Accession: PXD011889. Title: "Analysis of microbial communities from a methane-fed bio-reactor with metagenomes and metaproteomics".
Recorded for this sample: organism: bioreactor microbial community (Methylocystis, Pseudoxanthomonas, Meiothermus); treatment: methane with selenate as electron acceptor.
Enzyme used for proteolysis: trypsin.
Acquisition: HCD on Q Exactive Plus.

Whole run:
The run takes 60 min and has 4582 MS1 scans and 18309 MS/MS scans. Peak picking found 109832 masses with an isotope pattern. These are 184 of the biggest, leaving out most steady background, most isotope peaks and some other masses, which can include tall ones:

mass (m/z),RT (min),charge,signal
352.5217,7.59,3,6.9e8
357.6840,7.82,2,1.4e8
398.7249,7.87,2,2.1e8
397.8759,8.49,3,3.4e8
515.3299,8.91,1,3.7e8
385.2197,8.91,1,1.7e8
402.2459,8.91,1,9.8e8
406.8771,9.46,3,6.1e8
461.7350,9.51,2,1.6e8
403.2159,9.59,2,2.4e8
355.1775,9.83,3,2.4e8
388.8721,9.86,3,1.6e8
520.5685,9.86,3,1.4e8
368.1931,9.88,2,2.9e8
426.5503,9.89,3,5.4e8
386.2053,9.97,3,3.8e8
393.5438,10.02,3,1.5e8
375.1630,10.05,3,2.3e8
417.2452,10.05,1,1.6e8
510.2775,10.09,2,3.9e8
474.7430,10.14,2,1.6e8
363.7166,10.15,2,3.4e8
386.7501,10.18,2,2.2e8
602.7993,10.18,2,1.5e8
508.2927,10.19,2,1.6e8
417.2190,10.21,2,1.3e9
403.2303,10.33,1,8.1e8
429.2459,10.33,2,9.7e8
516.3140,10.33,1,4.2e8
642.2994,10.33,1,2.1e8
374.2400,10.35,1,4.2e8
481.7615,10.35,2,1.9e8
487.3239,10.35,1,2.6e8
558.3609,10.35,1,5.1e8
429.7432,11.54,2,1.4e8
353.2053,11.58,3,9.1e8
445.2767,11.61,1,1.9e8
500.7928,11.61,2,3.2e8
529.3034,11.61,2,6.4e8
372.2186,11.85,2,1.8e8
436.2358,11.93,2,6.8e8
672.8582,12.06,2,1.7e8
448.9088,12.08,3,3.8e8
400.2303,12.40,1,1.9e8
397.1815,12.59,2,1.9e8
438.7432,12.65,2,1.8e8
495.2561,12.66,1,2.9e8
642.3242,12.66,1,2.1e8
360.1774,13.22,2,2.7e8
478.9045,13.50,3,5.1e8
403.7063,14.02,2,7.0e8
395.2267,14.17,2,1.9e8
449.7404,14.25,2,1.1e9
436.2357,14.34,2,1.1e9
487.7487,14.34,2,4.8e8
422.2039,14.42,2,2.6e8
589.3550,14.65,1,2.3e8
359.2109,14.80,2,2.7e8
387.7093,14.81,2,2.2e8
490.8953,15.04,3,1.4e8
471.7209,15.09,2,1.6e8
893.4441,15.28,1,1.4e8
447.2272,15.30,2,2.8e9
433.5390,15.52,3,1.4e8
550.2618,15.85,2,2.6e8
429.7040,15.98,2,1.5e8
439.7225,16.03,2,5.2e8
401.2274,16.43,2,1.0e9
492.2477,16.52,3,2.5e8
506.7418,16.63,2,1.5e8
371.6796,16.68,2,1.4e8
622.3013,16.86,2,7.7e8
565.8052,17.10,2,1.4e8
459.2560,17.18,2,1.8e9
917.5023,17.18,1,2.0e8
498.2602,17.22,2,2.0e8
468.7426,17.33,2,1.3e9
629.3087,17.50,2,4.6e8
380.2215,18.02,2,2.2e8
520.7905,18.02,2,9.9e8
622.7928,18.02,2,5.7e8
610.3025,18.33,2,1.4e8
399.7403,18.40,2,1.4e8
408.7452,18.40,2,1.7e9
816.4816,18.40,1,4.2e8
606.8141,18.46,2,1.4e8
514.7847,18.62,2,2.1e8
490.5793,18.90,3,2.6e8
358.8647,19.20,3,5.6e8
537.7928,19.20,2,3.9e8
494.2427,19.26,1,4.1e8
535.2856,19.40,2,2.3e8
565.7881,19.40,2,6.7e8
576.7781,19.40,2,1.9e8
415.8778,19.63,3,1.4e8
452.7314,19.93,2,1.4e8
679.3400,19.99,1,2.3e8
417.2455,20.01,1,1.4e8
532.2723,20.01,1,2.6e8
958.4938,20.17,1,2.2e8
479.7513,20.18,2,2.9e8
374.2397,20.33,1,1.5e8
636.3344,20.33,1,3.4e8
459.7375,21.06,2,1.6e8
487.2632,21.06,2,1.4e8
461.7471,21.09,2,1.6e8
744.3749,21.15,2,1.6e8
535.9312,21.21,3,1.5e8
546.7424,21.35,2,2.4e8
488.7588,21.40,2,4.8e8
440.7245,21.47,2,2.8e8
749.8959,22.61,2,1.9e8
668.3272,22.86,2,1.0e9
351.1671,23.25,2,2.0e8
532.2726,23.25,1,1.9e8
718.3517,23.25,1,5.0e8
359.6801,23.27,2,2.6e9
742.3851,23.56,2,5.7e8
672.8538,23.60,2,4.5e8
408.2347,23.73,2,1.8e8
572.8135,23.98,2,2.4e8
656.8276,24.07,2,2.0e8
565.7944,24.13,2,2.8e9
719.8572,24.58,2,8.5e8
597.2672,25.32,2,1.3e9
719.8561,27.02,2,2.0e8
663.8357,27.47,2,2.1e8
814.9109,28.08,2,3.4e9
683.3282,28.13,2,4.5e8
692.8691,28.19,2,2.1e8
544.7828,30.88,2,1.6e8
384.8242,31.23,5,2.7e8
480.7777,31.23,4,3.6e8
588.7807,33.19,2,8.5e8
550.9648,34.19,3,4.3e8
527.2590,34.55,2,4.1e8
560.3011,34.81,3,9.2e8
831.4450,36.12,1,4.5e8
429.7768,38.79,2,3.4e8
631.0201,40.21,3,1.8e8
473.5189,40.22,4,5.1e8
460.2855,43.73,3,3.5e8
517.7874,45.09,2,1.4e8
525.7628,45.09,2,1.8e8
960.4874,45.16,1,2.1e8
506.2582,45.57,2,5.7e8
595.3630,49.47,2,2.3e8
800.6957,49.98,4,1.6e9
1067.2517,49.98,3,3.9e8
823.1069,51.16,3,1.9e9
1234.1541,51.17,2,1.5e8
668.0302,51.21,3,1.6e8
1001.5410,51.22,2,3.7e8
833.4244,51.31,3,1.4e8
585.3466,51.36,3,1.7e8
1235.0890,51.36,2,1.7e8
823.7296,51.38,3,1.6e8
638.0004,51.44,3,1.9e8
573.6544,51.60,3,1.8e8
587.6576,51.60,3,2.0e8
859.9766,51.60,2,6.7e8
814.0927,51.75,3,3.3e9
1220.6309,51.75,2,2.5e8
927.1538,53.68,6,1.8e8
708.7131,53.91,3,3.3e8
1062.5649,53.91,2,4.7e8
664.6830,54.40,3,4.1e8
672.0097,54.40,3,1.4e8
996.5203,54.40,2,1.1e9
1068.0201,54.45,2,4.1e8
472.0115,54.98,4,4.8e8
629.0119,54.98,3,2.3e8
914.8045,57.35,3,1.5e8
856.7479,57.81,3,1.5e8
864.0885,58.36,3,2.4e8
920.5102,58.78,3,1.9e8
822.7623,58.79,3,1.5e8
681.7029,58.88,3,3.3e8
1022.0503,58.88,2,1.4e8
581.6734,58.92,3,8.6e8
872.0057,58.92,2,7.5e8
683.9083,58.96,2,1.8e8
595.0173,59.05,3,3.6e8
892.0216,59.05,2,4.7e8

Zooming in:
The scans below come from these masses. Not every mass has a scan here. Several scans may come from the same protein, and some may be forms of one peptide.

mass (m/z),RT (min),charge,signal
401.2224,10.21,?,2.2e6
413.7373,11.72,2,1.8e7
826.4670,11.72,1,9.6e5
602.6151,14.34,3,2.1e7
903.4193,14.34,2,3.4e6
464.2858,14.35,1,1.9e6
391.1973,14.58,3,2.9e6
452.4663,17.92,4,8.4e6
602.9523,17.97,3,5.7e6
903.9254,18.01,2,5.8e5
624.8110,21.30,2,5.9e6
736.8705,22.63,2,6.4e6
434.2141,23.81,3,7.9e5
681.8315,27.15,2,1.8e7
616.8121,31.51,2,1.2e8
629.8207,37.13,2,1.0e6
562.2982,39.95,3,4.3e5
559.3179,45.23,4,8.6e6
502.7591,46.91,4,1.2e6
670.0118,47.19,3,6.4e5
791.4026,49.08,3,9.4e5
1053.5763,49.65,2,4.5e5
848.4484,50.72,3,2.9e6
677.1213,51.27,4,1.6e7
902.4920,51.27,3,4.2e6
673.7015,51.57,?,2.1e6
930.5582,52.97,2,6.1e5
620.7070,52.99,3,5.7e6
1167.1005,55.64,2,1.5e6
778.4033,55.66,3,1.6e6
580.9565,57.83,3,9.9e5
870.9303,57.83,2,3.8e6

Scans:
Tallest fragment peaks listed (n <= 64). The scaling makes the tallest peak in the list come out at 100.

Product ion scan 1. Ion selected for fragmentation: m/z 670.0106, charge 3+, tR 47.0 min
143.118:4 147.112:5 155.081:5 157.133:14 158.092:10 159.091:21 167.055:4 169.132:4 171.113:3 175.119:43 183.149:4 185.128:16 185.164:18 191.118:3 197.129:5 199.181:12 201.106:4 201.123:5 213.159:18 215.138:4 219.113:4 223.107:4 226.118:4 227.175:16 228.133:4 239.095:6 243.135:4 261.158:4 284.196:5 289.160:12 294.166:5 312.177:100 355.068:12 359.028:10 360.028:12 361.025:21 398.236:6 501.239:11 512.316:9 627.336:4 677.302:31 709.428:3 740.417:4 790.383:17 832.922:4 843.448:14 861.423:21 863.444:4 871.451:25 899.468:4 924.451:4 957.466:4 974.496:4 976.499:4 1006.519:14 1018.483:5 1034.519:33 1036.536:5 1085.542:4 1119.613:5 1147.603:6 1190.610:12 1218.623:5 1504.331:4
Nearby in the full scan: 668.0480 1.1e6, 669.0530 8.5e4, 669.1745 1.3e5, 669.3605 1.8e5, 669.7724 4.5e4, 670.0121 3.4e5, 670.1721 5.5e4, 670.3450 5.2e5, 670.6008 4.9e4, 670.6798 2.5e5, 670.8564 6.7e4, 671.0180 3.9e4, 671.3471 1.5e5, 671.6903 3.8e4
Best hit: VE[+14.0157]IRPMMYLALSYDHR, probability 0.85; or something else, probability 0.15
Protein: Dihydrolipoyllysine-residue succinyltransferase component of 2-oxoglutarate dehydrogenase complex (sucB, A0A9W6GQY9, Methylocystis echinoides)
Explained peaks:
| m/z | ion |
|---|---|
| 157.133 | int(LA-CO) |
| 158.092 | y1-NH3 |
| 175.119 | y1 |
| 185.128 | int(LA) |
| 201.123 | int(LS) |
| 215.138 | a2 |
| 243.135 | b2 |
| 294.166 | y2-H2O |
| 312.177 | y2 |
| 512.316 | b4 |
| 677.302 | y5 |
| 740.417 | b6 |
| 790.383 | y6 |
| 861.423 | y7 |
| 871.451 | b7 |
| 957.466 | y8-NH3 |
| 974.496 | y8 |
| 1006.519 | a8 |
| 1034.519 | b8 |
| 1147.603 | b9 |
| 1218.623 | b10 |

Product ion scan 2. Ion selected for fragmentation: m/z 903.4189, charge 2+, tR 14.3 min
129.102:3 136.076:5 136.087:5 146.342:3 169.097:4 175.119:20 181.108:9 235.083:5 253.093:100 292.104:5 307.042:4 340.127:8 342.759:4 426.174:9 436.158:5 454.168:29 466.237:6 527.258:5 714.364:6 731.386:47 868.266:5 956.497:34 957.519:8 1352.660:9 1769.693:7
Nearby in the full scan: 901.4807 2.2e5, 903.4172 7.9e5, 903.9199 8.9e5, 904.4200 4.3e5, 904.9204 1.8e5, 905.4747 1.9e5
Best hit: HDSNPANNPQPPAQYR, probability 0.90
Protein: Uncharacterized protein (EHO51_12695, A0A3G8M698, Methylocystis rosea)
Explained peaks:
| m/z | ion |
|---|---|
| 136.076 | immonium Y |
| 169.097 | int(PA) |
| 175.119 | y1 |
| 235.083 | b2-H2O |
| 253.093 | b2 |
| 340.127 | b3 |
| 426.174 | a4 |
| 436.158 | b4-H2O |
| 454.168 | b4 |
| 466.237 | y3 |
| 527.258 | y9-NH3^2 |
| 714.364 | y6-NH3 |
| 731.386 | y6 |
| 956.497 | y8 |
| 1352.660 | y12 |

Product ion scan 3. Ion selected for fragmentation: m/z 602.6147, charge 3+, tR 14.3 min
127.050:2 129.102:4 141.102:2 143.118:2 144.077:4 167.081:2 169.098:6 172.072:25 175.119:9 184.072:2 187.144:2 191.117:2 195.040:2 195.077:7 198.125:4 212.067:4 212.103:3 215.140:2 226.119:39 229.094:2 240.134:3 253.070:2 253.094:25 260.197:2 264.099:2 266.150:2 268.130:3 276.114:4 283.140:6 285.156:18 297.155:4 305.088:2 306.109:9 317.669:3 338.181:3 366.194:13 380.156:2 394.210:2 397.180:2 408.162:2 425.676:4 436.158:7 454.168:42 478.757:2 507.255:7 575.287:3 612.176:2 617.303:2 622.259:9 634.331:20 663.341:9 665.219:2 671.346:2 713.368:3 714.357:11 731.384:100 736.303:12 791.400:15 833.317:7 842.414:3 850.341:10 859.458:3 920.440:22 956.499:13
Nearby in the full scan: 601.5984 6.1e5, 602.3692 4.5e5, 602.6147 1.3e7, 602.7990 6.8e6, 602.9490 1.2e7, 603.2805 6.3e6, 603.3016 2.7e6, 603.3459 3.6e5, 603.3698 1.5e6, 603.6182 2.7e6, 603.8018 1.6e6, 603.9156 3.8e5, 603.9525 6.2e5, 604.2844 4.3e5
Same neutral mass as scan 2, at another charge and at about the same time. The peaks in common include that scan's b2, b4, y1, y6 and y8.
Best hit: HDSNPANNPQPPAQYR, probability 0.99
Protein: Uncharacterized protein (EHO51_12695, A0A3G8M698, Methylocystis rosea)
Explained peaks:
| m/z | ion |
|---|---|
| 127.050 | b2^2 |
| 141.102 | int(PA-CO) |
| 169.098 | int(PA) |
| 175.119 | y1 |
| 198.125 | int(PQ-CO) |
| 212.103 | int(NP) |
| 226.119 | int(PQ) |
| 229.094 | int(NN) |
| 253.094 | b2 |
| 266.150 | int(PPA) |
| 276.114 | b5^2 |
| 283.140 | int(NPA) |
| 297.155 | int(PAQ) |
| 317.669 | y5^2 |
| 338.181 | y2 |
| 366.194 | y6^2 |
| 394.210 | int(QPPA) |
| 425.676 | b8^2 |
| 436.158 | b4-H2O |
| 454.168 | b4 |
| 478.757 | y8^2 |
| 617.303 | y5-NH3 |
| 622.259 | b6 |
| 634.331 | y5 |
| 714.357 | y6-NH3 |
| 731.384 | y6 |
| 736.303 | b7 |
| 833.317 | b8-NH3 |
| 842.414 | y7-NH3 |
| 850.341 | b8 |
| 956.499 | y8 |

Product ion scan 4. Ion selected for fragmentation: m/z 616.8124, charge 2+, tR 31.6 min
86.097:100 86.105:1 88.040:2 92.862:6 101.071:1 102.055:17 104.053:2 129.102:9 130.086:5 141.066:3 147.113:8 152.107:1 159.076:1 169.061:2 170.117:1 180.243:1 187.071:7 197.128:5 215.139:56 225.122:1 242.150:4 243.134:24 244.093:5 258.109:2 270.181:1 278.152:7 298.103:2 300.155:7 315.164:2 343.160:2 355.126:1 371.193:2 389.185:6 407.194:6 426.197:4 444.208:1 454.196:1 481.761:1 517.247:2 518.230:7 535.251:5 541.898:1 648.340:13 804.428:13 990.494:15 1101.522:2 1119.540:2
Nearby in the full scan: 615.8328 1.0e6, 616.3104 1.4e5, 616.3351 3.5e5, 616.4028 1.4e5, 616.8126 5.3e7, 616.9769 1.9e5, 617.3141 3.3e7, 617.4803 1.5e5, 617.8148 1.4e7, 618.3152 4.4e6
Best hit: LEGEGVLQEMK, probability 0.99
Protein: CsbD family protein (F7D13_11690, A0ABX6EIM2, Methylocystis rosea)
Explained peaks:
| m/z | ion |
|---|---|
| 86.097 | immonium L/I |
| 101.071 | immonium Q |
| 102.055 | immonium E |
| 104.053 | immonium M |
| 129.102 | y1-H2O |
| 130.086 | y1-NH3 |
| 147.113 | y1 |
| 159.076 | int(EG-CO) |
| 169.061 | int(EG-H2O) |
| 187.071 | int(EG) |
| 215.139 | a2 |
| 225.122 | b2-H2O |
| 242.150 | int(LQ) |
| 243.134 | b2 |
| 244.093 | int(GEG) |
| 258.109 | int(QE) |
| 270.181 | int(GVL) |
| 278.152 | y2 |
| 300.155 | b3 |
| 343.160 | int(GEGV) |
| 371.193 | int(LQE) |
| 389.185 | y3-H2O |
| 407.194 | y3 |
| 517.247 | y4-H2O |
| 518.230 | y4-NH3 |
| 535.251 | y4 |
| 648.340 | y5 |
| 804.428 | y7 |
| 990.494 | y9 |
| 1101.522 | y10-H2O |
| 1119.540 | y10 |

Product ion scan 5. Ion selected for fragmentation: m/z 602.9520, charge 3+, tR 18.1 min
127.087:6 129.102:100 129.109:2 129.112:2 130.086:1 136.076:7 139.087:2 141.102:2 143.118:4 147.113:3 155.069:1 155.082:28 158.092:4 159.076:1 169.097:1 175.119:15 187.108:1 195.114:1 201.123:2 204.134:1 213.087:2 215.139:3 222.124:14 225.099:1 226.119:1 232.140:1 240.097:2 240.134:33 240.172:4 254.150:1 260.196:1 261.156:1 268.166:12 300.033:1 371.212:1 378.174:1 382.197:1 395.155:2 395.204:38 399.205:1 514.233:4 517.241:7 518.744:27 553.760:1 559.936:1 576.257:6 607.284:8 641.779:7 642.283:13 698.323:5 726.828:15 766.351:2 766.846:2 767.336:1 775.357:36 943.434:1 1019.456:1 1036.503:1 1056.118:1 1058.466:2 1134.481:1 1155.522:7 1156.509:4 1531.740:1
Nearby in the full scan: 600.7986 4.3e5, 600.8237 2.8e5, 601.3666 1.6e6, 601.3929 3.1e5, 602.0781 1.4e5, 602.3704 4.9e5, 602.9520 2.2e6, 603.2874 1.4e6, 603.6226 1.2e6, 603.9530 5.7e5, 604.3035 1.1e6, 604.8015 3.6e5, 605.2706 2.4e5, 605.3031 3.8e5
Best hit: EKPGIMDGSERPDYGR, probability 0.99
Protein: K(+)-insensitive pyrophosphate-energized proton pump (hppA, A0A9W6LRV1, Methylocystis echinoides)
Explained peaks:
| m/z | ion |
|---|---|
| 127.087 | int(PG-CO) |
| 129.112 | immonium R |
| 136.076 | immonium Y |
| 155.082 | int(PG) |
| 158.092 | y1-NH3 |
| 169.097 | b3-H2O^2 |
| 175.119 | y1 |
| 213.087 | int(PD) |
| 232.140 | y2 |
| 240.134 | b2-H2O |
| 254.150 | b5-H2O^2 |
| 268.166 | int(PGI) |
| 378.174 | y3-NH3 |
| 382.197 | y6^2 |
| 395.204 | y3 |
| 399.205 | int(PGIM) |
| 514.233 | int(PGIMD) |
| 517.241 | y14^3 |
| 518.744 | y9^2 |
| 559.936 | y15^3 |
| 576.257 | y10^2 |
| 607.284 | y5 |
| 641.779 | y11^2 |
| 698.323 | y12^2 |
| 726.828 | y13^2 |
| 766.351 | y14-H2O^2 |
| 766.846 | y14-NH3^2 |
| 775.357 | y14^2 |
| 1019.456 | y9-NH3 |
| 1134.481 | y10-NH3 |

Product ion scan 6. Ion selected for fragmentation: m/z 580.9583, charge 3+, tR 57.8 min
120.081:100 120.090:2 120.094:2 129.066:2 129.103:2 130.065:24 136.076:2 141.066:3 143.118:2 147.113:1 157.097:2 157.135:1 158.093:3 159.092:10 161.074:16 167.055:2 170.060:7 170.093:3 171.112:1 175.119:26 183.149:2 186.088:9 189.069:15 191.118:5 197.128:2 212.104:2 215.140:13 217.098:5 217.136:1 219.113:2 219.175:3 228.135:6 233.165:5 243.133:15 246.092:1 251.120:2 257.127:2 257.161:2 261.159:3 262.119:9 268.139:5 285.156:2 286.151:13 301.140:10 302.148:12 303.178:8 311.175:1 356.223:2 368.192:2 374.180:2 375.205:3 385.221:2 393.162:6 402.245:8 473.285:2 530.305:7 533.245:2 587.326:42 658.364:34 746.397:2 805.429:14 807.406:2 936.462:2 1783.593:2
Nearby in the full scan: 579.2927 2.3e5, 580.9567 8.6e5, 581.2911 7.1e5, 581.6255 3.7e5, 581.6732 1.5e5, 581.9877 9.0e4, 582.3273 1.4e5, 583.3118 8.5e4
Best hit: GMLELFNMFAGGAVQR, probability 0.99
Protein: Protein translocase subunit SecY (prlA, A0A9W6GWT5, Methylocystis echinoides)
Explained peaks:
| m/z | ion |
|---|---|
| 120.081 | immonium F |
| 129.066 | int(AG) |
| 143.118 | int(AV-CO) |
| 158.093 | y1-NH3 |
| 161.074 | a2 |
| 171.112 | int(AV) |
| 175.119 | y1 |
| 186.088 | int(AGG) |
| 189.069 | b2 |
| 191.118 | int(FA-CO) |
| 215.140 | int(LE-CO) |
| 219.113 | int(FA) |
| 228.135 | int(VQ) |
| 233.165 | int(LF-CO) |
| 243.133 | int(LE) |
| 246.092 | int(NM) |
| 257.127 | int(AGGA) |
| 261.159 | int(LF) |
| 262.119 | int(FN) |
| 285.156 | int(GGAV) |
| 286.151 | y2-NH3 |
| 303.178 | y2 |
| 375.205 | int(LFN) |
| 385.221 | y3-NH3 |
| 393.162 | int(FNM) |
| 402.245 | y3 |
| 473.285 | y4 |
| 530.305 | y5 |
| 587.326 | y6 |
| 658.364 | y7 |
| 805.429 | y8 |

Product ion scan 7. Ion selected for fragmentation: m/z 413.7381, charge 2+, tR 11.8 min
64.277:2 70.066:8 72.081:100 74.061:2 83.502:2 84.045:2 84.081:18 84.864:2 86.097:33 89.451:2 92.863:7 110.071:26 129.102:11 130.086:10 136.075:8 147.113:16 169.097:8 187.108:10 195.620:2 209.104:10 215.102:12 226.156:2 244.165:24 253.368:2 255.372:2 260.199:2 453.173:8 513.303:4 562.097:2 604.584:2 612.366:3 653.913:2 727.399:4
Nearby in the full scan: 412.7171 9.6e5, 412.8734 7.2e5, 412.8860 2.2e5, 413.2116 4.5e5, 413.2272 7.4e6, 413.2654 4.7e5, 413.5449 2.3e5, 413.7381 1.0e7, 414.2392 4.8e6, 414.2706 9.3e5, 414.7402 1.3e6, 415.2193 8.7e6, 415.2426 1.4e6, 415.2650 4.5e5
Best hit: VDVTPAPK, probability 0.99
Protein: Heavy metal translocating P-type ATPase (F7D13_05000, A0ABX6EG93, Methylocystis rosea)
Explained peaks:
| m/z | ion |
|---|---|
| 70.066 | immonium P |
| 72.081 | immonium V |
| 74.061 | immonium T |
| 84.081 | immonium K-NH3 |
| 129.102 | y1-H2O |
| 130.086 | y1-NH3 |
| 147.113 | y1 |
| 169.097 | int(PA) |
| 187.108 | a2 |
| 215.102 | b2 |
| 226.156 | y2-H2O |
| 244.165 | y2 |
| 513.303 | y5 |
| 612.366 | y6 |
| 727.399 | y7 |

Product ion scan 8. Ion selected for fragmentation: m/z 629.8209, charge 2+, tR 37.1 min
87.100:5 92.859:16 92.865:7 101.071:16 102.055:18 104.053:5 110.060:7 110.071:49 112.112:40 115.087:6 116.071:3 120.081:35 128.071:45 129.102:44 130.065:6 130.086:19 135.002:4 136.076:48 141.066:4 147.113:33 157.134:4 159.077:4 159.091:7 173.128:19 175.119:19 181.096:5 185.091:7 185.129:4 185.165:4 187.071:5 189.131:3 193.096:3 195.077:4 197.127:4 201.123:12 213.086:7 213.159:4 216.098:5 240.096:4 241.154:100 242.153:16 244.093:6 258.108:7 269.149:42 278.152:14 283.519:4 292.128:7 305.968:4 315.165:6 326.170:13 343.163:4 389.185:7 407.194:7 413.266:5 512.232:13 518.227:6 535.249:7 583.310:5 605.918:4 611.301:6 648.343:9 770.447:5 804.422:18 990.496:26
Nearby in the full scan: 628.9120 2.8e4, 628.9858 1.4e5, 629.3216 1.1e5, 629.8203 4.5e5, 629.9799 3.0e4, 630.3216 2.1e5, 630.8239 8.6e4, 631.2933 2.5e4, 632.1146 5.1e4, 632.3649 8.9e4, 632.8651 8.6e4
Compared with scan 4, the neutral mass is about 26.02 Da heavier. Shared peaks include scan 4's y1, y2, y3, y4, y5, y7 and y9. Shifted by that mass: scan 4's b2 to 269.149, b3 to 326.170.
Best hit: [+26.0157]-LEGEGVLQEMK, probability 0.90
Protein: CsbD family protein (F7D13_11690, A0ABX6EIM2, Methylocystis rosea)
Explained peaks:
| m/z | ion |
|---|---|
| 101.071 | immonium Q |
| 102.055 | immonium E |
| 104.053 | immonium M |
| 112.112 | a1 |
| 129.102 | y1-H2O |
| 130.086 | y1-NH3 |
| 147.113 | y1 |
| 159.077 | int(EG-CO) |
| 185.165 | int(VL-CO) |
| 187.071 | int(EG) |
| 213.159 | int(VL) |
| 240.096 | int(QE-H2O) |
| 241.154 | a2 |
| 244.093 | int(GEG) |
| 258.108 | int(QE) |
| 269.149 | b2 |
| 278.152 | y2 |
| 326.170 | b3 |
| 389.185 | y3-H2O |
| 407.194 | y3 |
| 512.232 | b5 |
| 518.227 | y4-NH3 |
| 535.249 | y4 |
| 583.310 | a6 |
| 611.301 | b6 |
| 648.343 | y5 |
| 804.422 | y7 |
| 990.496 | y9 |

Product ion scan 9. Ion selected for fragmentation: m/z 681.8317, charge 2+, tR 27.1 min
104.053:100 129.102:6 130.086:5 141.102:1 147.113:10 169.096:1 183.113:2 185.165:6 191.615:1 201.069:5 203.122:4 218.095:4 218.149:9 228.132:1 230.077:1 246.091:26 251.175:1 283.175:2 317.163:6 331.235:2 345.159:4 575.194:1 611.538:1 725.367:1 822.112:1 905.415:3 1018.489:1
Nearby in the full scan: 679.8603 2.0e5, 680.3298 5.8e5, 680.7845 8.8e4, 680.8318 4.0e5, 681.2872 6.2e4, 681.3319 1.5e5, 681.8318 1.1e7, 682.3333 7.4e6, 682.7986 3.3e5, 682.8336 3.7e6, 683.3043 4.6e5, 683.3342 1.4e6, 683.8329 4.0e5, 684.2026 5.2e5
Best hit: GGMVLTNDEDIAK, probability 0.99
Protein: a variant or close relative of Serine hydroxymethyltransferase (glyA, A0A3G8M4P7, Methylocystis rosea)
Explained peaks:
| m/z | ion |
|---|---|
| 104.053 | immonium M |
| 129.102 | y1-H2O |
| 130.086 | y1-NH3 |
| 147.113 | y1 |
| 218.095 | a3 |
| 218.149 | y2 |
| 230.077 | int(ND) |
| 246.091 | b3 |
| 317.163 | a4 |
| 331.235 | y3 |
| 345.159 | b4 |
| 905.415 | y8 |

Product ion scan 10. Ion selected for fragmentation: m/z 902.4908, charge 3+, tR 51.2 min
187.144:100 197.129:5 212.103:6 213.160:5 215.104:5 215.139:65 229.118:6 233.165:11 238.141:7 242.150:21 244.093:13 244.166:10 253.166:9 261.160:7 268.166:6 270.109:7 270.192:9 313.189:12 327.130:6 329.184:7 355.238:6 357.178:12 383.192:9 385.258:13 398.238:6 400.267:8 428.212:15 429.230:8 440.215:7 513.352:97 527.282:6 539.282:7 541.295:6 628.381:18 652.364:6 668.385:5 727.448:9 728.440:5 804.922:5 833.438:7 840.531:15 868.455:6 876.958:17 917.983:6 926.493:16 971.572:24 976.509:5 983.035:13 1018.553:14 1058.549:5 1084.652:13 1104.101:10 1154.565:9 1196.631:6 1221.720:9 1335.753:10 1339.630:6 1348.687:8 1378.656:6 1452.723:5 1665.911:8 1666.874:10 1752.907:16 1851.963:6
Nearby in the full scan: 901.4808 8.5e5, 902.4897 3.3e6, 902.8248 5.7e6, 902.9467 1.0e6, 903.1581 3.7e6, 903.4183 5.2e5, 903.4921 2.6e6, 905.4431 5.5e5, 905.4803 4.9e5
Best hit: TLVDAGLAIVSGGTDNHLMLVDLRPK, probability 0.99
Protein: Serine hydroxymethyltransferase (glyA, A0A3G8M4P7, Methylocystis rosea)
Explained peaks:
| m/z | ion |
|---|---|
| 187.144 | a2 |
| 197.129 | b2-H2O |
| 213.160 | int(LV) |
| 215.104 | int(VD) |
| 215.139 | b2 |
| 229.118 | int(DL) |
| 242.150 | int(AGL) |
| 244.093 | int(DAG) |
| 244.166 | y2 |
| 270.192 | int(LR) |
| 313.189 | int(AGLA) |
| 357.178 | int(DAGL) |
| 400.267 | y3 |
| 513.352 | y4 |
| 539.282 | b6-H2O |
| 628.381 | y5 |
| 652.364 | b7-H2O |
| 668.385 | y11^2 |
| 727.448 | y6 |
| 833.438 | y15^2 |
| 840.531 | y7 |
| 876.958 | y16^2 |
| 917.983 | y17-NH3^2 |
| 926.493 | y17^2 |
| 971.572 | y8 |
| 983.035 | y18^2 |
| 1018.553 | y19^2 |
| 1084.652 | y9 |
| 1196.631 | y23^2 |
| 1221.720 | y10 |
| 1335.753 | y11 |
| 1752.907 | y16 |
| 1851.963 | y17 |

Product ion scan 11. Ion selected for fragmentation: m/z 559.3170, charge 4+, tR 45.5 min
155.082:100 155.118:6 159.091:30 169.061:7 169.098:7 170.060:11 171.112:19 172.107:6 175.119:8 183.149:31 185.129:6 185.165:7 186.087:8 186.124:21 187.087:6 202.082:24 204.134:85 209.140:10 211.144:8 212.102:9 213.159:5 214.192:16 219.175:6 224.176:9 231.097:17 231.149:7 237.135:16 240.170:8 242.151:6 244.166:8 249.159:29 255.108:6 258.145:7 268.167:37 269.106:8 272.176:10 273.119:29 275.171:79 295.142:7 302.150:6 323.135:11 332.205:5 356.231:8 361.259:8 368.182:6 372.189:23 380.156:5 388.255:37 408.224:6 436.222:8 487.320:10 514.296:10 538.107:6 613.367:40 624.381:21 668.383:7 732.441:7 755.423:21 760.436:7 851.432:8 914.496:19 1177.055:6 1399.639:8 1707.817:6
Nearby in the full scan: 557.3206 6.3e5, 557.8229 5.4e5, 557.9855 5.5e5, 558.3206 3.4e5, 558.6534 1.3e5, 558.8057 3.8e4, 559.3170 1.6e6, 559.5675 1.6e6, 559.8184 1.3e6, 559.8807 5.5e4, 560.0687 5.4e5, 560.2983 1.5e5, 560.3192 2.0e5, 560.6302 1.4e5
Best hit: KINSAVFPGLQGGPLMHVIAGK, probability 0.99
Protein: Serine hydroxymethyltransferase (glyA, A0A3G8M4P7, Methylocystis rosea)
Explained peaks:
| m/z | ion |
|---|---|
| 186.124 | y2-H2O |
| 204.134 | y2 |
| 212.102 | int(GGP) |
| 214.192 | a2 |
| 224.176 | b2-H2O |
| 242.151 | int(IAG) |
| 244.166 | y5^2 |
| 255.108 | int(NSA-H2O) |
| 258.145 | y3-NH3 |
| 268.167 | int(PGL) |
| 273.119 | int(NSA) |
| 275.171 | y3 |
| 302.150 | int(FPG) |
| 356.231 | b3 |
| 372.189 | int(NSAV) |
| 388.255 | y4 |
| 487.320 | y5 |
| 514.296 | b5 |
| 613.367 | b6 |
| 624.381 | y6 |
| 732.441 | a7 |
| 755.423 | y7 |
| 760.436 | b7 |

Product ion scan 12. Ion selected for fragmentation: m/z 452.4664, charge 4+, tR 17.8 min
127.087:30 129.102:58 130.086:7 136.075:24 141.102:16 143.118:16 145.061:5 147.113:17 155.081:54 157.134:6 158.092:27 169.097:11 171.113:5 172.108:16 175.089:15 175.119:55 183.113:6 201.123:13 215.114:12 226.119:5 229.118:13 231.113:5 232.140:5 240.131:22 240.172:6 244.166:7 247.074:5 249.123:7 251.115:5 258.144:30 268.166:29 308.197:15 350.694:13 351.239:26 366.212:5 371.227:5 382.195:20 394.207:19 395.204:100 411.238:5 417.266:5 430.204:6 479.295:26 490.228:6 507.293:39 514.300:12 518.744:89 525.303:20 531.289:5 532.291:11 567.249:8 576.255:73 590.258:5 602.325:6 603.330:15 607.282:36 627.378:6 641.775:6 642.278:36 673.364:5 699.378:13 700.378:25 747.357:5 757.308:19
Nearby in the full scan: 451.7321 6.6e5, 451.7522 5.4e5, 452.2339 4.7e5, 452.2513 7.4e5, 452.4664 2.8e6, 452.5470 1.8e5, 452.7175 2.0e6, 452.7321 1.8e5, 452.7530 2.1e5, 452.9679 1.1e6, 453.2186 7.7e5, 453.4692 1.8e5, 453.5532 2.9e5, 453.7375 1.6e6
The same neutral mass as scan 5, in a different charge state and at about the same time. Recurring here: scan 5's y1, y2, y3, y5, y6^2, y9^2, y10^2 and y11^2.
Best hit: EKPGIMDGSERPDYGR, probability 0.99
Protein: K(+)-insensitive pyrophosphate-energized proton pump (hppA, A0A9W6LRV1, Methylocystis echinoides)
Explained peaks:
| m/z | ion |
|---|---|
| 127.087 | int(PG-CO) |
| 136.075 | immonium Y |
| 143.118 | int(GI-CO) |
| 145.061 | int(GS) |
| 155.081 | int(PG) |
| 158.092 | y1-NH3 |
| 169.097 | b3-H2O^2 |
| 171.113 | int(GI) |
| 175.119 | y1 |
| 215.114 | y2-NH3 |
| 232.140 | y2 |
| 240.131 | b2-H2O |
| 247.074 | int(MD) |
| 258.144 | b2 |
| 268.166 | int(PGI) |
| 382.195 | y6^2 |
| 394.207 | b4-H2O |
| 395.204 | y3 |
| 430.204 | int(GSER) |
| 490.228 | y8^2 |
| 507.293 | b5-H2O |
| 518.744 | y9^2 |
| 525.303 | b5 |
| 567.249 | y10-H2O^2 |
| 576.255 | y10^2 |
| 590.258 | y5-NH3 |
| 607.282 | y5 |
| 641.775 | y11^2 |

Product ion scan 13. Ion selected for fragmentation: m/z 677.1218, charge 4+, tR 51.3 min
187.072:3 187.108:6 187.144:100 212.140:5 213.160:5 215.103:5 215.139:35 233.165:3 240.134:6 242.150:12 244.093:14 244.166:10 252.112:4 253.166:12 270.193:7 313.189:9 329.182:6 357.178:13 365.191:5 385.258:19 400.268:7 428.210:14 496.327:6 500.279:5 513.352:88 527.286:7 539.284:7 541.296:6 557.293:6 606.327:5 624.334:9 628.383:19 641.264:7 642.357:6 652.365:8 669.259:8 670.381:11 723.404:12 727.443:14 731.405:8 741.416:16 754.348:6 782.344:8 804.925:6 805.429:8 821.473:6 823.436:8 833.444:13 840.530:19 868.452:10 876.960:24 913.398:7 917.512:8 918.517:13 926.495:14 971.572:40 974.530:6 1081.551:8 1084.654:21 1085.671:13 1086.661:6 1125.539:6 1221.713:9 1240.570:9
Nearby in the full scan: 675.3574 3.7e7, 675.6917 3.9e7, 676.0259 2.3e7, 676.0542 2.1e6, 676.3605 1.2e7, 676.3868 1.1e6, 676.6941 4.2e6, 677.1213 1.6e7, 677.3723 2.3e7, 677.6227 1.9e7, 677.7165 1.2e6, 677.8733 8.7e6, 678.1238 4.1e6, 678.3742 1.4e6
The same neutral mass as scan 10, at another charge and at about the same time. Shared peaks include that scan's y6, y7, y8, y9, y10, y15^2, y16^2 and y17^2.
Best hit: TLVDAGLAIVSGGTDNHLMLVDLRPK, probability 0.99
Protein: Serine hydroxymethyltransferase (glyA, A0A3G8M4P7, Methylocystis rosea)
Explained peaks:
| m/z | ion |
|---|---|
| 187.072 | int(DA) |
| 187.108 | int(VS) |
| 187.144 | a2 |
| 213.160 | int(LV) |
| 215.103 | int(VD) |
| 215.139 | b2 |
| 242.150 | int(AGL) |
| 244.093 | int(DAG) |
| 244.166 | y2 |
| 252.112 | int(NH) |
| 270.193 | int(LR) |
| 313.189 | int(AGLA) |
| 357.178 | int(DAGL) |
| 400.268 | y3 |
| 496.327 | y4-NH3 |
| 500.279 | b5 |
| 513.352 | y4 |
| 539.284 | b6-H2O |
| 557.293 | b6 |
| 628.383 | y5 |
| 652.365 | b7-H2O |
| 670.381 | b7 |
| 723.404 | b8-H2O |
| 727.443 | y6 |
| 741.416 | b8 |
| 804.925 | y14^2 |
| 805.429 | y14^2 iso1 |
| 833.444 | y15^2 |
| 840.530 | y7 |
| 868.452 | y16-NH3^2 |
| 876.960 | y16^2 |
| 926.495 | y17^2 |
| 971.572 | y8 |
| 974.530 | y18-NH3^2 |
| 1084.654 | y9 |
| 1221.713 | y10 |

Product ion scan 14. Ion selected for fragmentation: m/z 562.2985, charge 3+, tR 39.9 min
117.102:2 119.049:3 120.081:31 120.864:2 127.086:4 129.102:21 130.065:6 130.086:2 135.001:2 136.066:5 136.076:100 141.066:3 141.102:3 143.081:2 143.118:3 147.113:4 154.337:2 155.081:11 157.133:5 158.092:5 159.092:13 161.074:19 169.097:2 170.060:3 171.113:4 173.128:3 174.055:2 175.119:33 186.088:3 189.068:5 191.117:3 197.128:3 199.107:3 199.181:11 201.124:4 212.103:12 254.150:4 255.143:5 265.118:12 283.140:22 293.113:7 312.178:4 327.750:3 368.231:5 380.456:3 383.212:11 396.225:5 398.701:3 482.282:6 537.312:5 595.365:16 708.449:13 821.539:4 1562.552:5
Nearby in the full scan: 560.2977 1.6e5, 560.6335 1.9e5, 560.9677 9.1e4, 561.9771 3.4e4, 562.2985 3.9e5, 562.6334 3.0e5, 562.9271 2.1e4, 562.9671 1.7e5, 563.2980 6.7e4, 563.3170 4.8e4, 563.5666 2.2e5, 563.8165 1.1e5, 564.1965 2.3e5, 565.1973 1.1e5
Best hit: GMYETPGGAILLVAHR, probability 0.99
Protein: Argininosuccinate synthase (argG, A0ABX6EJS6, Methylocystis rosea)
Explained peaks:
| m/z | ion |
|---|---|
| 127.086 | int(PG-CO) |
| 136.076 | immonium Y |
| 143.118 | int(VA-CO) |
| 155.081 | int(PG) |
| 158.092 | y1-NH3 |
| 161.074 | a2 |
| 171.113 | int(VA) |
| 175.119 | y1 |
| 186.088 | int(GGA) |
| 189.068 | b2 |
| 199.107 | int(TP) |
| 212.103 | int(PGG) |
| 265.118 | int(YE-CO) |
| 283.140 | int(PGGA) |
| 293.113 | int(YE) |
| 312.178 | y2 |
| 383.212 | y3 |
| 396.225 | int(PGGAI) |
| 482.282 | y4 |
| 595.365 | y5 |
| 708.449 | y6 |
| 821.539 | y7 |

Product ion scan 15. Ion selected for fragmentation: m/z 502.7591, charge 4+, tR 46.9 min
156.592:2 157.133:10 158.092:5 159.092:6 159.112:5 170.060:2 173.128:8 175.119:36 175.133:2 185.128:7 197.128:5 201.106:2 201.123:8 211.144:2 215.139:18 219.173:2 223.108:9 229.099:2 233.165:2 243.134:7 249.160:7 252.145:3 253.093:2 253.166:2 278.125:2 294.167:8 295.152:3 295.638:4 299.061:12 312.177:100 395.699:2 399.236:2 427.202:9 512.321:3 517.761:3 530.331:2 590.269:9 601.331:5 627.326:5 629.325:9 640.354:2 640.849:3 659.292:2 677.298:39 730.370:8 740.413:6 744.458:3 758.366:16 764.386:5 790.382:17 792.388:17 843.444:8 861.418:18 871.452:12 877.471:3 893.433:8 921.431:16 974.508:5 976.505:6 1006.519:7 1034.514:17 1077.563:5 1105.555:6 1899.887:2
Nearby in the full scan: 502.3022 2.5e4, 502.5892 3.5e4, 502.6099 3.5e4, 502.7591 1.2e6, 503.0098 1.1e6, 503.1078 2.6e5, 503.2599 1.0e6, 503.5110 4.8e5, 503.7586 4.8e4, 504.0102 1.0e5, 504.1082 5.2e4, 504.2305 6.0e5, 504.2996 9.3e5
The same neutral mass as scan 1, at another charge and at about the same time. The peaks in common include scan 1's b7, b8, y1, y2, y5, y6, y7 and y8.
Best hit: VE[+14.0157]IRPMMYLALSYDHR, probability 0.85; or something else, probability 0.15
Protein: Dihydrolipoyllysine-residue succinyltransferase component of 2-oxoglutarate dehydrogenase complex (sucB, A0A9W6GQY9, Methylocystis echinoides)
Explained peaks:
| m/z | ion |
|---|---|
| 156.592 | y2^2 |
| 157.133 | int(LA-CO) |
| 158.092 | y1-NH3 |
| 173.128 | int(LS-CO) |
| 175.119 | y1 |
| 185.128 | int(LA) |
| 201.106 | int(PM-CO) |
| 201.123 | int(LS) |
| 215.139 | a2 |
| 229.099 | int(PM) |
| 243.134 | b2 |
| 253.093 | int(DH) |
| 294.167 | y2-H2O |
| 295.152 | y2-NH3 |
| 295.638 | y4^2 |
| 312.177 | y2 |
| 395.699 | y6^2 |
| 427.202 | y3 |
| 512.321 | b4 |
| 517.761 | b8^2 |
| 590.269 | y4 |
| 659.292 | y5-H2O |
| 677.298 | y5 |
| 740.413 | b6 |
| 790.382 | y6 |
| 861.418 | y7 |
| 871.452 | b7 |
| 974.508 | y8 |
| 1006.519 | a8 |
| 1034.514 | b8 |

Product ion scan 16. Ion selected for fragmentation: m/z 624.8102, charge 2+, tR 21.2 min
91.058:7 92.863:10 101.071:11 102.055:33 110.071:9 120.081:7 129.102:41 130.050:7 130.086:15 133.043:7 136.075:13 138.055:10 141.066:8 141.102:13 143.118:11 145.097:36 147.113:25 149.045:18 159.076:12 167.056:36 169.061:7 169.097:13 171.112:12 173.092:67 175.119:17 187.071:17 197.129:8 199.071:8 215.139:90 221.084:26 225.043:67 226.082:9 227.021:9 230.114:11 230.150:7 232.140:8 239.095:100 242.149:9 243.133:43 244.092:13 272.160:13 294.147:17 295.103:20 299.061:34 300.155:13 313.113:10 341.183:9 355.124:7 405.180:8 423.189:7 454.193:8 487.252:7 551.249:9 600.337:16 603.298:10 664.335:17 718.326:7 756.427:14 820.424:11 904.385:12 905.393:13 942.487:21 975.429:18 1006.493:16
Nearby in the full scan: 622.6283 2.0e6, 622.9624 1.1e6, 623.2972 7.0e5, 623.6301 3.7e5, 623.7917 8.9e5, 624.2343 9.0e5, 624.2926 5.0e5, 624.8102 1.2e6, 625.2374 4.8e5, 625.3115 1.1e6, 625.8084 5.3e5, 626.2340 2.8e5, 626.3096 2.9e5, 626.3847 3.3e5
Compared with scan 4, this peptide measures about 16.00 Da heavier. The peaks in common include scan 4's b2, b3 and y1. Moved by the same mass: scan 4's y2 to 294.147, y3 to 423.189, y4 to 551.249, y5 to 664.335, y7 to 820.424.
Best hit: LEGEGVLQEM[+15.9949]K, probability 0.99
Protein: CsbD family protein (F7D13_11690, A0ABX6EIM2, Methylocystis rosea)
Explained peaks:
| m/z | ion |
|---|---|
| 101.071 | immonium Q |
| 102.055 | immonium E |
| 129.102 | y1-H2O |
| 130.086 | y1-NH3 |
| 147.113 | y1 |
| 215.139 | a2 |
| 226.082 | int(GEG-H2O) |
| 230.150 | y2-CH4SO |
| 243.133 | b2 |
| 244.092 | int(GEG) |
| 272.160 | a3 |
| 294.147 | y2 |
| 300.155 | b3 |
| 405.180 | y3-H2O |
| 423.189 | y3 |
| 487.252 | y4-CH4SO |
| 551.249 | y4 |
| 600.337 | y5-CH4SO |
| 664.335 | y5 |
| 756.427 | y7-CH4SO |
| 820.424 | y7 |
| 942.487 | y9-CH4SO |
| 1006.493 | y9 |

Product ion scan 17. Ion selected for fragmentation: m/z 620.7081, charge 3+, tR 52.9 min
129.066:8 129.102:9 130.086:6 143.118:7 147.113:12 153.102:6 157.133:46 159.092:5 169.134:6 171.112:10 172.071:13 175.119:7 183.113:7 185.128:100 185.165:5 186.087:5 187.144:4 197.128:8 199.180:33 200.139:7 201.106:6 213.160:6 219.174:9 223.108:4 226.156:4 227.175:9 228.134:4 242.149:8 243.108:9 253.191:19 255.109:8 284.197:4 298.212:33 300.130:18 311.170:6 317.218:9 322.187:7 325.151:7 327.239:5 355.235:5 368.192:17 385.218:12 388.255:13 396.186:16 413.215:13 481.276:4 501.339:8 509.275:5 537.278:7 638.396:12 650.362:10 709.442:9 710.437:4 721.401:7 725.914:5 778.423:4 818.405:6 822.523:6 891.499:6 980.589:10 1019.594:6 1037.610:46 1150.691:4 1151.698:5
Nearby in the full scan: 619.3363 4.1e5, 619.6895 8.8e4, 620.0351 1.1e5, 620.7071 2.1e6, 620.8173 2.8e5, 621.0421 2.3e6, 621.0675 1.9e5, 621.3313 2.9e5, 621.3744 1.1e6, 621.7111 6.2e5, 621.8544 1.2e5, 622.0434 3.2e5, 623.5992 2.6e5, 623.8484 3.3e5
Best hit: IALIGAGNIGGTLAHLAGLK, probability 0.99
Protein: Malate dehydrogenase (mdh, A0A9W6GSR8, Methylocystis echinoides)
Explained peaks:
| m/z | ion |
|---|---|
| 129.066 | int(GA) |
| 129.102 | y1-H2O |
| 130.086 | y1-NH3 |
| 143.118 | int(IG-CO) |
| 147.113 | y1 |
| 157.133 | a2 |
| 171.112 | int(IG) |
| 172.071 | int(GN) |
| 185.128 | b2 |
| 186.087 | int(GAG) |
| 199.180 | int(LI-CO) |
| 200.139 | int(NI-CO) |
| 227.175 | int(LI) |
| 228.134 | int(NI) |
| 242.149 | int(IGA) |
| 243.108 | int(AGN) |
| 284.197 | int(LIG) |
| 298.212 | b3 |
| 300.130 | int(GAGN) |
| 317.218 | y3 |
| 322.187 | int(LAH) |
| 355.235 | int(ALIG) |
| 388.255 | y4 |
| 501.339 | y5 |
| 638.396 | y6 |
| 822.523 | y8 |
| 980.589 | y10 |
| 1019.594 | y11-H2O |
| 1037.610 | y11 |
| 1150.691 | y12 |
| 1151.698 | y12 iso1 |

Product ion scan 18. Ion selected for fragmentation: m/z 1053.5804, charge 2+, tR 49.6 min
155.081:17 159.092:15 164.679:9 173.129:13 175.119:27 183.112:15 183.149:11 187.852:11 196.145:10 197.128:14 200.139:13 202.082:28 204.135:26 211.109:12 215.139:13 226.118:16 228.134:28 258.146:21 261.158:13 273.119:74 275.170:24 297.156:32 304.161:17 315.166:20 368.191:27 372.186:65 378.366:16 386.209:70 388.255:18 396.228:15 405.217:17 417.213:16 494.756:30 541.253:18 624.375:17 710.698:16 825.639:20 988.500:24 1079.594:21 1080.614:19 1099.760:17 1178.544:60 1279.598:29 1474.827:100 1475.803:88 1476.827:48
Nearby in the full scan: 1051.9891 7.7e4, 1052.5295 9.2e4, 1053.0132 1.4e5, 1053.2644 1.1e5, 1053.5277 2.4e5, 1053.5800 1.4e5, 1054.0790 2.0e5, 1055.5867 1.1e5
Compared with scan 11, this peptide measures about 128.09 Da lighter. Shared peaks include scan 11's y2, y3, y4 and y6. Shifted by that mass: that scan's b3 to 228.134 (b2 here), b5 to 386.209 (b4 here).
Best hit: INSAVFPGLQGGPLMHVIAGK, probability 0.90
Protein: Serine hydroxymethyltransferase (glyA, A0A3G8M4P7, Methylocystis rosea)
Explained peaks:
| m/z | ion |
|---|---|
| 200.139 | a2 |
| 204.135 | y2 |
| 211.109 | b2-NH3 |
| 228.134 | b2 |
| 258.146 | y3-NH3 |
| 273.119 | int(NSA) |
| 275.170 | y3 |
| 297.156 | b3-H2O |
| 315.166 | b3 |
| 368.191 | b4-H2O |
| 372.186 | int(NSAV) |
| 386.209 | b4 |
| 388.255 | y4 |
| 624.375 | y6 |
| 1079.594 | y11 |
| 1474.827 | y15 |

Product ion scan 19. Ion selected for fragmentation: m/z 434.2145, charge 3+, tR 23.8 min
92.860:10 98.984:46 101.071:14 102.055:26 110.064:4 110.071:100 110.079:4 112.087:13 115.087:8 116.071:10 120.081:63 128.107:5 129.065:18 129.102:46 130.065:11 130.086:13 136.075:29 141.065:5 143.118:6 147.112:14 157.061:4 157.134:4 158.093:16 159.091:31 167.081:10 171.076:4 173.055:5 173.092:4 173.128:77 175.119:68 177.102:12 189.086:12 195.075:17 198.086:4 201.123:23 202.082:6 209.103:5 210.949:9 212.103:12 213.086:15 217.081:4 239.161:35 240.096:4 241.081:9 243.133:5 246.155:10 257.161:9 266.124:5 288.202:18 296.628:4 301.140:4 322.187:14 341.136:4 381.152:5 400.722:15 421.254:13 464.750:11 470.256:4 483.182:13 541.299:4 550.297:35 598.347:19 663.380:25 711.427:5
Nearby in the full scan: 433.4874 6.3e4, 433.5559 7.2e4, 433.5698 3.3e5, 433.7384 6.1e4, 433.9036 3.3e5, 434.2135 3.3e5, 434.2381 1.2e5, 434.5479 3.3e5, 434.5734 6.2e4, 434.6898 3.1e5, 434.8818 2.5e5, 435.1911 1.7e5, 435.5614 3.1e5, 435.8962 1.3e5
Best hit: QEDGAHIEFVR, probability 0.99
Protein: Phospho-2-dehydro-3-deoxyheptonate aldolase (F7D13_11650, A0ABX6EIY4, Methylocystis rosea)
Explained peaks:
| m/z | ion |
|---|---|
| 101.071 | a1 |
| 102.055 | immonium E |
| 110.071 | immonium H |
| 112.087 | immonium R-NH3 |
| 120.081 | immonium F |
| 158.093 | y1-NH3 |
| 175.119 | y1 |
| 240.096 | b2-H2O |
| 241.081 | b2-NH3 |
| 257.161 | y2-NH3 |
| 266.124 | int(GAH) |
| 322.187 | int(AHI) |
| 381.152 | int(DGAH) |
| 400.722 | y6^2 |
| 421.254 | y3 |
| 464.750 | y8^2 |
| 483.182 | b5-H2O |
| 550.297 | y4 |
| 663.380 | y5 |

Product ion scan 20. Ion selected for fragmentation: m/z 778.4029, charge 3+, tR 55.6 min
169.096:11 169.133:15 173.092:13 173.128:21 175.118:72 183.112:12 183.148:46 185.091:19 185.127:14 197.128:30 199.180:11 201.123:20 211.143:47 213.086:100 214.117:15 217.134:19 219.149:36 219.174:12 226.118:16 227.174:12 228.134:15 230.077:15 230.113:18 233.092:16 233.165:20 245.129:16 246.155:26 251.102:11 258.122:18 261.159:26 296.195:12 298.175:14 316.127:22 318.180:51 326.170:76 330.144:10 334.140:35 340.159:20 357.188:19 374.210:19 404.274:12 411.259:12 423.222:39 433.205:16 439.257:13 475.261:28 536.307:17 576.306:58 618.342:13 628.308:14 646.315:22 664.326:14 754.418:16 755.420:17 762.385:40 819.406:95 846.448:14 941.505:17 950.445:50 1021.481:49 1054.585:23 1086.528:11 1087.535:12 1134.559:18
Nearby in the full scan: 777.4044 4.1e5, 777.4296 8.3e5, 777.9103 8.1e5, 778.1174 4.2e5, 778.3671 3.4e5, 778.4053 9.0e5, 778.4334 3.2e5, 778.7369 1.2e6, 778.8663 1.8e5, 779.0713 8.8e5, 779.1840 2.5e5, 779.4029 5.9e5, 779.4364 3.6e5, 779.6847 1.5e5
Best hit: YSTVGGVPLPDLIAMGWTTQAR, probability 0.99
Protein: Malate dehydrogenase (mdh, A0A9W6GSR8, Methylocystis echinoides)
Explained peaks:
| m/z | ion |
|---|---|
| 175.118 | y1 |
| 214.117 | int(VGG) |
| 233.092 | b2-H2O |
| 246.155 | y2 |
| 251.102 | b2 |
| 326.170 | int(LPD) |
| 334.140 | b3-H2O |
| 357.188 | y3-NH3 |
| 374.210 | y3 |
| 423.222 | int(PLPD) |
| 433.205 | b4-H2O |
| 475.261 | y4 |
| 536.307 | int(PLPDL) |
| 576.306 | y5 |
| 646.315 | b7-H2O |
| 664.326 | b7 |
| 762.385 | y6 |
| 819.406 | y7 |
| 950.445 | y8 |
| 1021.481 | y9 |
| 1086.528 | b11 |
| 1087.535 | b11 iso1 |
| 1134.559 | y10 |

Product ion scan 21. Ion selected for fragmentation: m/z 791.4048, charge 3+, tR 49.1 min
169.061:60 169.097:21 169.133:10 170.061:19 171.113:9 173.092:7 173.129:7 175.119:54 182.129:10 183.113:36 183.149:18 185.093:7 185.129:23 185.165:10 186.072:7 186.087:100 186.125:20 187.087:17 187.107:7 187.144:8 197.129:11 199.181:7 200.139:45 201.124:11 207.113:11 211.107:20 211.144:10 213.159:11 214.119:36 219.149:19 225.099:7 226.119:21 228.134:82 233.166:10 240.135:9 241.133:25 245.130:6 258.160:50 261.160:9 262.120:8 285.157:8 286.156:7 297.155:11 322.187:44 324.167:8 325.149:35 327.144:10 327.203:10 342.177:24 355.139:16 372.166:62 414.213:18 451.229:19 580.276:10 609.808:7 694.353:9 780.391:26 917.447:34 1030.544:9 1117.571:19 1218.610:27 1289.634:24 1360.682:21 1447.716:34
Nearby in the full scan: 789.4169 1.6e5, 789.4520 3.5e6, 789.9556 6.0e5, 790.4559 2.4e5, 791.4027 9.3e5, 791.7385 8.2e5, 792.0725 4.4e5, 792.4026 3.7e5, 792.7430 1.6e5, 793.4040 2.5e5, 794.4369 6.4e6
Best hit: GQWVQVNLSAATSLHSLEEFR, probability 0.99
Protein: Multidrug efflux protein (F7D13_12145, A0ABX6EJ42, Methylocystis rosea)
Explained peaks:
| m/z | ion |
|---|---|
| 169.061 | b2-NH3 |
| 173.092 | int(AT) |
| 173.129 | int(LS-CO) |
| 175.119 | y1 |
| 183.113 | int(LS-H2O) |
| 186.087 | b2 |
| 186.125 | int(VN-CO) |
| 200.139 | int(VQ-CO) |
| 201.124 | int(LS) |
| 214.119 | int(VN) |
| 225.099 | int(HS) |
| 226.119 | y3^2 |
| 228.134 | int(VQ) |
| 258.160 | int(WV-CO) |
| 286.156 | int(WV) |
| 322.187 | y2 |
| 327.203 | int(VQV) |
| 342.177 | int(QVN) |
| 355.139 | b3-NH3 |
| 372.166 | b3 |
| 414.213 | int(QWV) |
| 451.229 | y3 |
| 580.276 | y4 |
| 609.808 | y10^2 |
| 780.391 | y6 |
| 917.447 | y7 |
| 1117.571 | y9 |
| 1218.610 | y10 |
| 1360.682 | y12 |
| 1447.716 | y13 |

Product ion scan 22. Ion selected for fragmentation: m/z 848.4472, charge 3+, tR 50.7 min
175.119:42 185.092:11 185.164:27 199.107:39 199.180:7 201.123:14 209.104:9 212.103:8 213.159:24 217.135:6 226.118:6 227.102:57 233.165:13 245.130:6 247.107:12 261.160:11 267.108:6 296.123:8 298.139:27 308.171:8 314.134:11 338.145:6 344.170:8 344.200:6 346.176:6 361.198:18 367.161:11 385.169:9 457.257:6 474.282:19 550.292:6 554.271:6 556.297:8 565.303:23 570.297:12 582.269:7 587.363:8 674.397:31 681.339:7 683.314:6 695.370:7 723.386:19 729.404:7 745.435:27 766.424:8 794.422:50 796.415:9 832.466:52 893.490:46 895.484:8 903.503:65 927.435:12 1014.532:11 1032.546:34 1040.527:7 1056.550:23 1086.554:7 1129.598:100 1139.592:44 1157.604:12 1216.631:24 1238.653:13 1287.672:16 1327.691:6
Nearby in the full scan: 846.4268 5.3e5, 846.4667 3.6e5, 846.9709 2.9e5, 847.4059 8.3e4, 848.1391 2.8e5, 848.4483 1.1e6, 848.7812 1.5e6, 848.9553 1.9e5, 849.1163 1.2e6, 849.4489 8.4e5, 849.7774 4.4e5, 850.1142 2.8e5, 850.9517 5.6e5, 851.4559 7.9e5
Best hit: VLMLEHAVYTVASPEASASILWR, probability 0.99
Protein: Acetyl-coenzyme A carboxylase carboxyl transferase subunit alpha (accA, A0A9W6GTG0, Methylocystis echinoides)
Explained peaks:
| m/z | ion |
|---|---|
| 175.119 | y1 |
| 185.092 | int(SP) |
| 185.164 | a2 |
| 199.107 | int(PE-CO) |
| 201.123 | int(TV) |
| 209.104 | int(HA) |
| 213.159 | b2 |
| 217.135 | int(LM-CO) |
| 227.102 | int(PE) |
| 245.130 | int(LM) |
| 267.108 | int(EH) |
| 296.123 | int(SPE-H2O) |
| 298.139 | int(PEA) |
| 308.171 | int(HAV) |
| 314.134 | int(SPE) |
| 338.145 | int(EHA) |
| 344.170 | y2-NH3 |
| 344.200 | b3 |
| 361.198 | y2 |
| 385.169 | int(ASPE) |
| 457.257 | y3-NH3 |
| 474.282 | y3 |
| 556.297 | y10-H2O^2 |
| 565.303 | y10^2 |
| 570.297 | b10-H2O^2 |
| 587.363 | y4 |
| 674.397 | y5 |
| 723.386 | b6 |
| 745.435 | y6 |
| 766.424 | a7 |
| 794.422 | b7 |
| 832.466 | y7 |
| 893.490 | b8 |
| 903.503 | y8 |
| 1014.532 | y9-H2O |
| 1032.546 | y9 |
| 1056.550 | b9 |
| 1129.598 | y10 |
| 1139.592 | b10-H2O |
| 1157.604 | b10 |
| 1216.631 | y11 |
| 1238.653 | b11-H2O |
| 1287.672 | y12 |

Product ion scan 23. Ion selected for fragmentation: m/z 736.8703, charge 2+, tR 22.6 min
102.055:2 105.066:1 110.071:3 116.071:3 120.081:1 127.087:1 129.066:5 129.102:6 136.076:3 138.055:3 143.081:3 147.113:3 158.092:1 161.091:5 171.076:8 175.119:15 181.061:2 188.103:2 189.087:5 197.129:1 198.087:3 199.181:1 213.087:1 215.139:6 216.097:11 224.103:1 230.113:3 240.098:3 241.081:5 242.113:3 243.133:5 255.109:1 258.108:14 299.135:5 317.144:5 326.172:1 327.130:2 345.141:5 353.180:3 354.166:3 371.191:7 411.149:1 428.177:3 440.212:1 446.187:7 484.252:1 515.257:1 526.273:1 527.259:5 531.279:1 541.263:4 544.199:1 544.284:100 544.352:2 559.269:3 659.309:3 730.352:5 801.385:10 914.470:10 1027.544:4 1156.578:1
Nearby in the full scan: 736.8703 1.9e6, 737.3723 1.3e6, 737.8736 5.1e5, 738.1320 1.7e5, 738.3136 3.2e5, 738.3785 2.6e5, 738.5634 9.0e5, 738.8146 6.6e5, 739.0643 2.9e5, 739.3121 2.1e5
Best hit: TSQELLAADPGSQR, probability 0.99
Protein: K(+)-insensitive pyrophosphate-energized proton pump (hppA, A0A9W6LRV1, Methylocystis echinoides)
Explained peaks:
| m/z | ion |
|---|---|
| 102.055 | immonium E |
| 143.081 | int(AA) |
| 158.092 | y1-NH3 |
| 161.091 | a2 |
| 171.076 | b2-H2O |
| 175.119 | y1 |
| 188.103 | int(SQ-CO) |
| 189.087 | b2 |
| 198.087 | int(SQ-H2O) |
| 213.087 | int(DP) |
| 215.139 | int(EL-CO) |
| 216.097 | int(SQ) |
| 224.103 | int(PGS-H2O) |
| 230.113 | int(QE-CO) |
| 240.098 | int(QE-H2O) |
| 242.113 | int(PGS) |
| 243.133 | int(EL) |
| 258.108 | int(QE) |
| 299.135 | b3-H2O |
| 317.144 | b3 |
| 327.130 | int(SQE-H2O) |
| 345.141 | int(SQE) |
| 353.180 | int(QEL-H2O) |
| 371.191 | int(QEL) |
| 428.177 | b4-H2O |
| 446.187 | b4 |
| 526.273 | y5-H2O |
| 527.259 | y5-NH3 |
| 531.279 | a5 |
| 541.263 | b5-H2O |
| 544.284 | y5 |
| 559.269 | b5 |
| 659.309 | y6 |
| 730.352 | y7 |
| 801.385 | y8 |
| 914.470 | y9 |
| 1027.544 | y10 |

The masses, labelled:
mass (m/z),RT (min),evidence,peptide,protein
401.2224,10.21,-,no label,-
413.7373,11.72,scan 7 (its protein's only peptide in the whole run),VDVTPAPK,Heavy metal translocating P-type ATPase (A0ABX6EG93) (rests on one peptide)
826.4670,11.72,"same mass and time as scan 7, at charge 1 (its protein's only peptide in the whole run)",VDVTPAPK,Heavy metal translocating P-type ATPase (A0ABX6EG93) (rests on one peptide)
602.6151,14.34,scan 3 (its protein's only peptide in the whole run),HDSNPANNPQPPAQYR,Uncharacterized protein (A0A3G8M698) (rests on one peptide)
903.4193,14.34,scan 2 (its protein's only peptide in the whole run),HDSNPANNPQPPAQYR,Uncharacterized protein (A0A3G8M698) (rests on one peptide)
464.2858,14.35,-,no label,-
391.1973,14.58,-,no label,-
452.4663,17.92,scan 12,EKPGIMDGSERPDYGR,hppA
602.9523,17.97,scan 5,EKPGIMDGSERPDYGR,hppA
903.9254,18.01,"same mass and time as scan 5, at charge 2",EKPGIMDGSERPDYGR,hppA
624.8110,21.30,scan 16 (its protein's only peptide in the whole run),LEGEGVLQEM[+15.9949]K,CsbD family protein (A0ABX6EIM2) (rests on one peptide)
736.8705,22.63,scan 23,TSQELLAADPGSQR,hppA
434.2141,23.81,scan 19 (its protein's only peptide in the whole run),QEDGAHIEFVR,Phospho-2-dehydro-3-deoxyheptonate aldolase (A0ABX6EIY4) (rests on one peptide)
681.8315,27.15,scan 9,GGMVLTNDEDIAK,a variant or close relative of glyA
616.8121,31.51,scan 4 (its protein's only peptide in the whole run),LEGEGVLQEMK,CsbD family protein (A0ABX6EIM2) (rests on one peptide)
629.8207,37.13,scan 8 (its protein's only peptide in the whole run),[+26.0157]-LEGEGVLQEMK,CsbD family protein (A0ABX6EIM2) (rests on one peptide)
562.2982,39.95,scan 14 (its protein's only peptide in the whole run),GMYETPGGAILLVAHR,argG (rests on one peptide)
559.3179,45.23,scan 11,KINSAVFPGLQGGPLMHVIAGK,glyA
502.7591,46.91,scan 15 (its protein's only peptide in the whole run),VE[+14.0157]IRPMMYLALSYDHR,sucB (rests on one peptide)
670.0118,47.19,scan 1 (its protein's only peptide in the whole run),VE[+14.0157]IRPMMYLALSYDHR,sucB (rests on one peptide)
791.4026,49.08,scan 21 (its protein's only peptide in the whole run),GQWVQVNLSAATSLHSLEEFR,Multidrug efflux protein (A0ABX6EJ42) (rests on one peptide)
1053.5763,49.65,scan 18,INSAVFPGLQGGPLMHVIAGK,glyA
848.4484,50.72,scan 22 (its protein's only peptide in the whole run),VLMLEHAVYTVASPEASASILWR,accA (rests on one peptide)
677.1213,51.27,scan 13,TLVDAGLAIVSGGTDNHLMLVDLRPK,glyA
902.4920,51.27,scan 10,TLVDAGLAIVSGGTDNHLMLVDLRPK,glyA
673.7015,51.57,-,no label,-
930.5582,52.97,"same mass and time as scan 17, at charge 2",IALIGAGNIGGTLAHLAGLK,mdh
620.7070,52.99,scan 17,IALIGAGNIGGTLAHLAGLK,mdh
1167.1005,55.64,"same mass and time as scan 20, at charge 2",YSTVGGVPLPDLIAMGWTTQAR,mdh
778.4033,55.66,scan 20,YSTVGGVPLPDLIAMGWTTQAR,mdh
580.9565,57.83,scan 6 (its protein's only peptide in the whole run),GMLELFNMFAGGAVQR,prlA (rests on one peptide)
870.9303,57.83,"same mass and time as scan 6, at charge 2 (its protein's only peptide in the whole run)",GMLELFNMFAGGAVQR,prlA (rests on one peptide)

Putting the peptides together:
- Scans 5, 12 and 23: 2 peptides of K(+)-insensitive pyrophosphate-energized proton pump (hppA, A0A9W6LRV1, Methylocystis echinoides). These scans cover residues 20-33 and 576-591 of its 730 residues.
- Scans 9, 10, 11, 13 and 18: 4 peptides of Serine hydroxymethyltransferase (glyA, A0A3G8M4P7, Methylocystis rosea) or of its close relatives.
- Scans 17 and 20: 2 peptides of Malate dehydrogenase (mdh, A0A9W6GSR8, Methylocystis echinoides). These scans cover residues 6-25 and 186-207 of its 320 residues.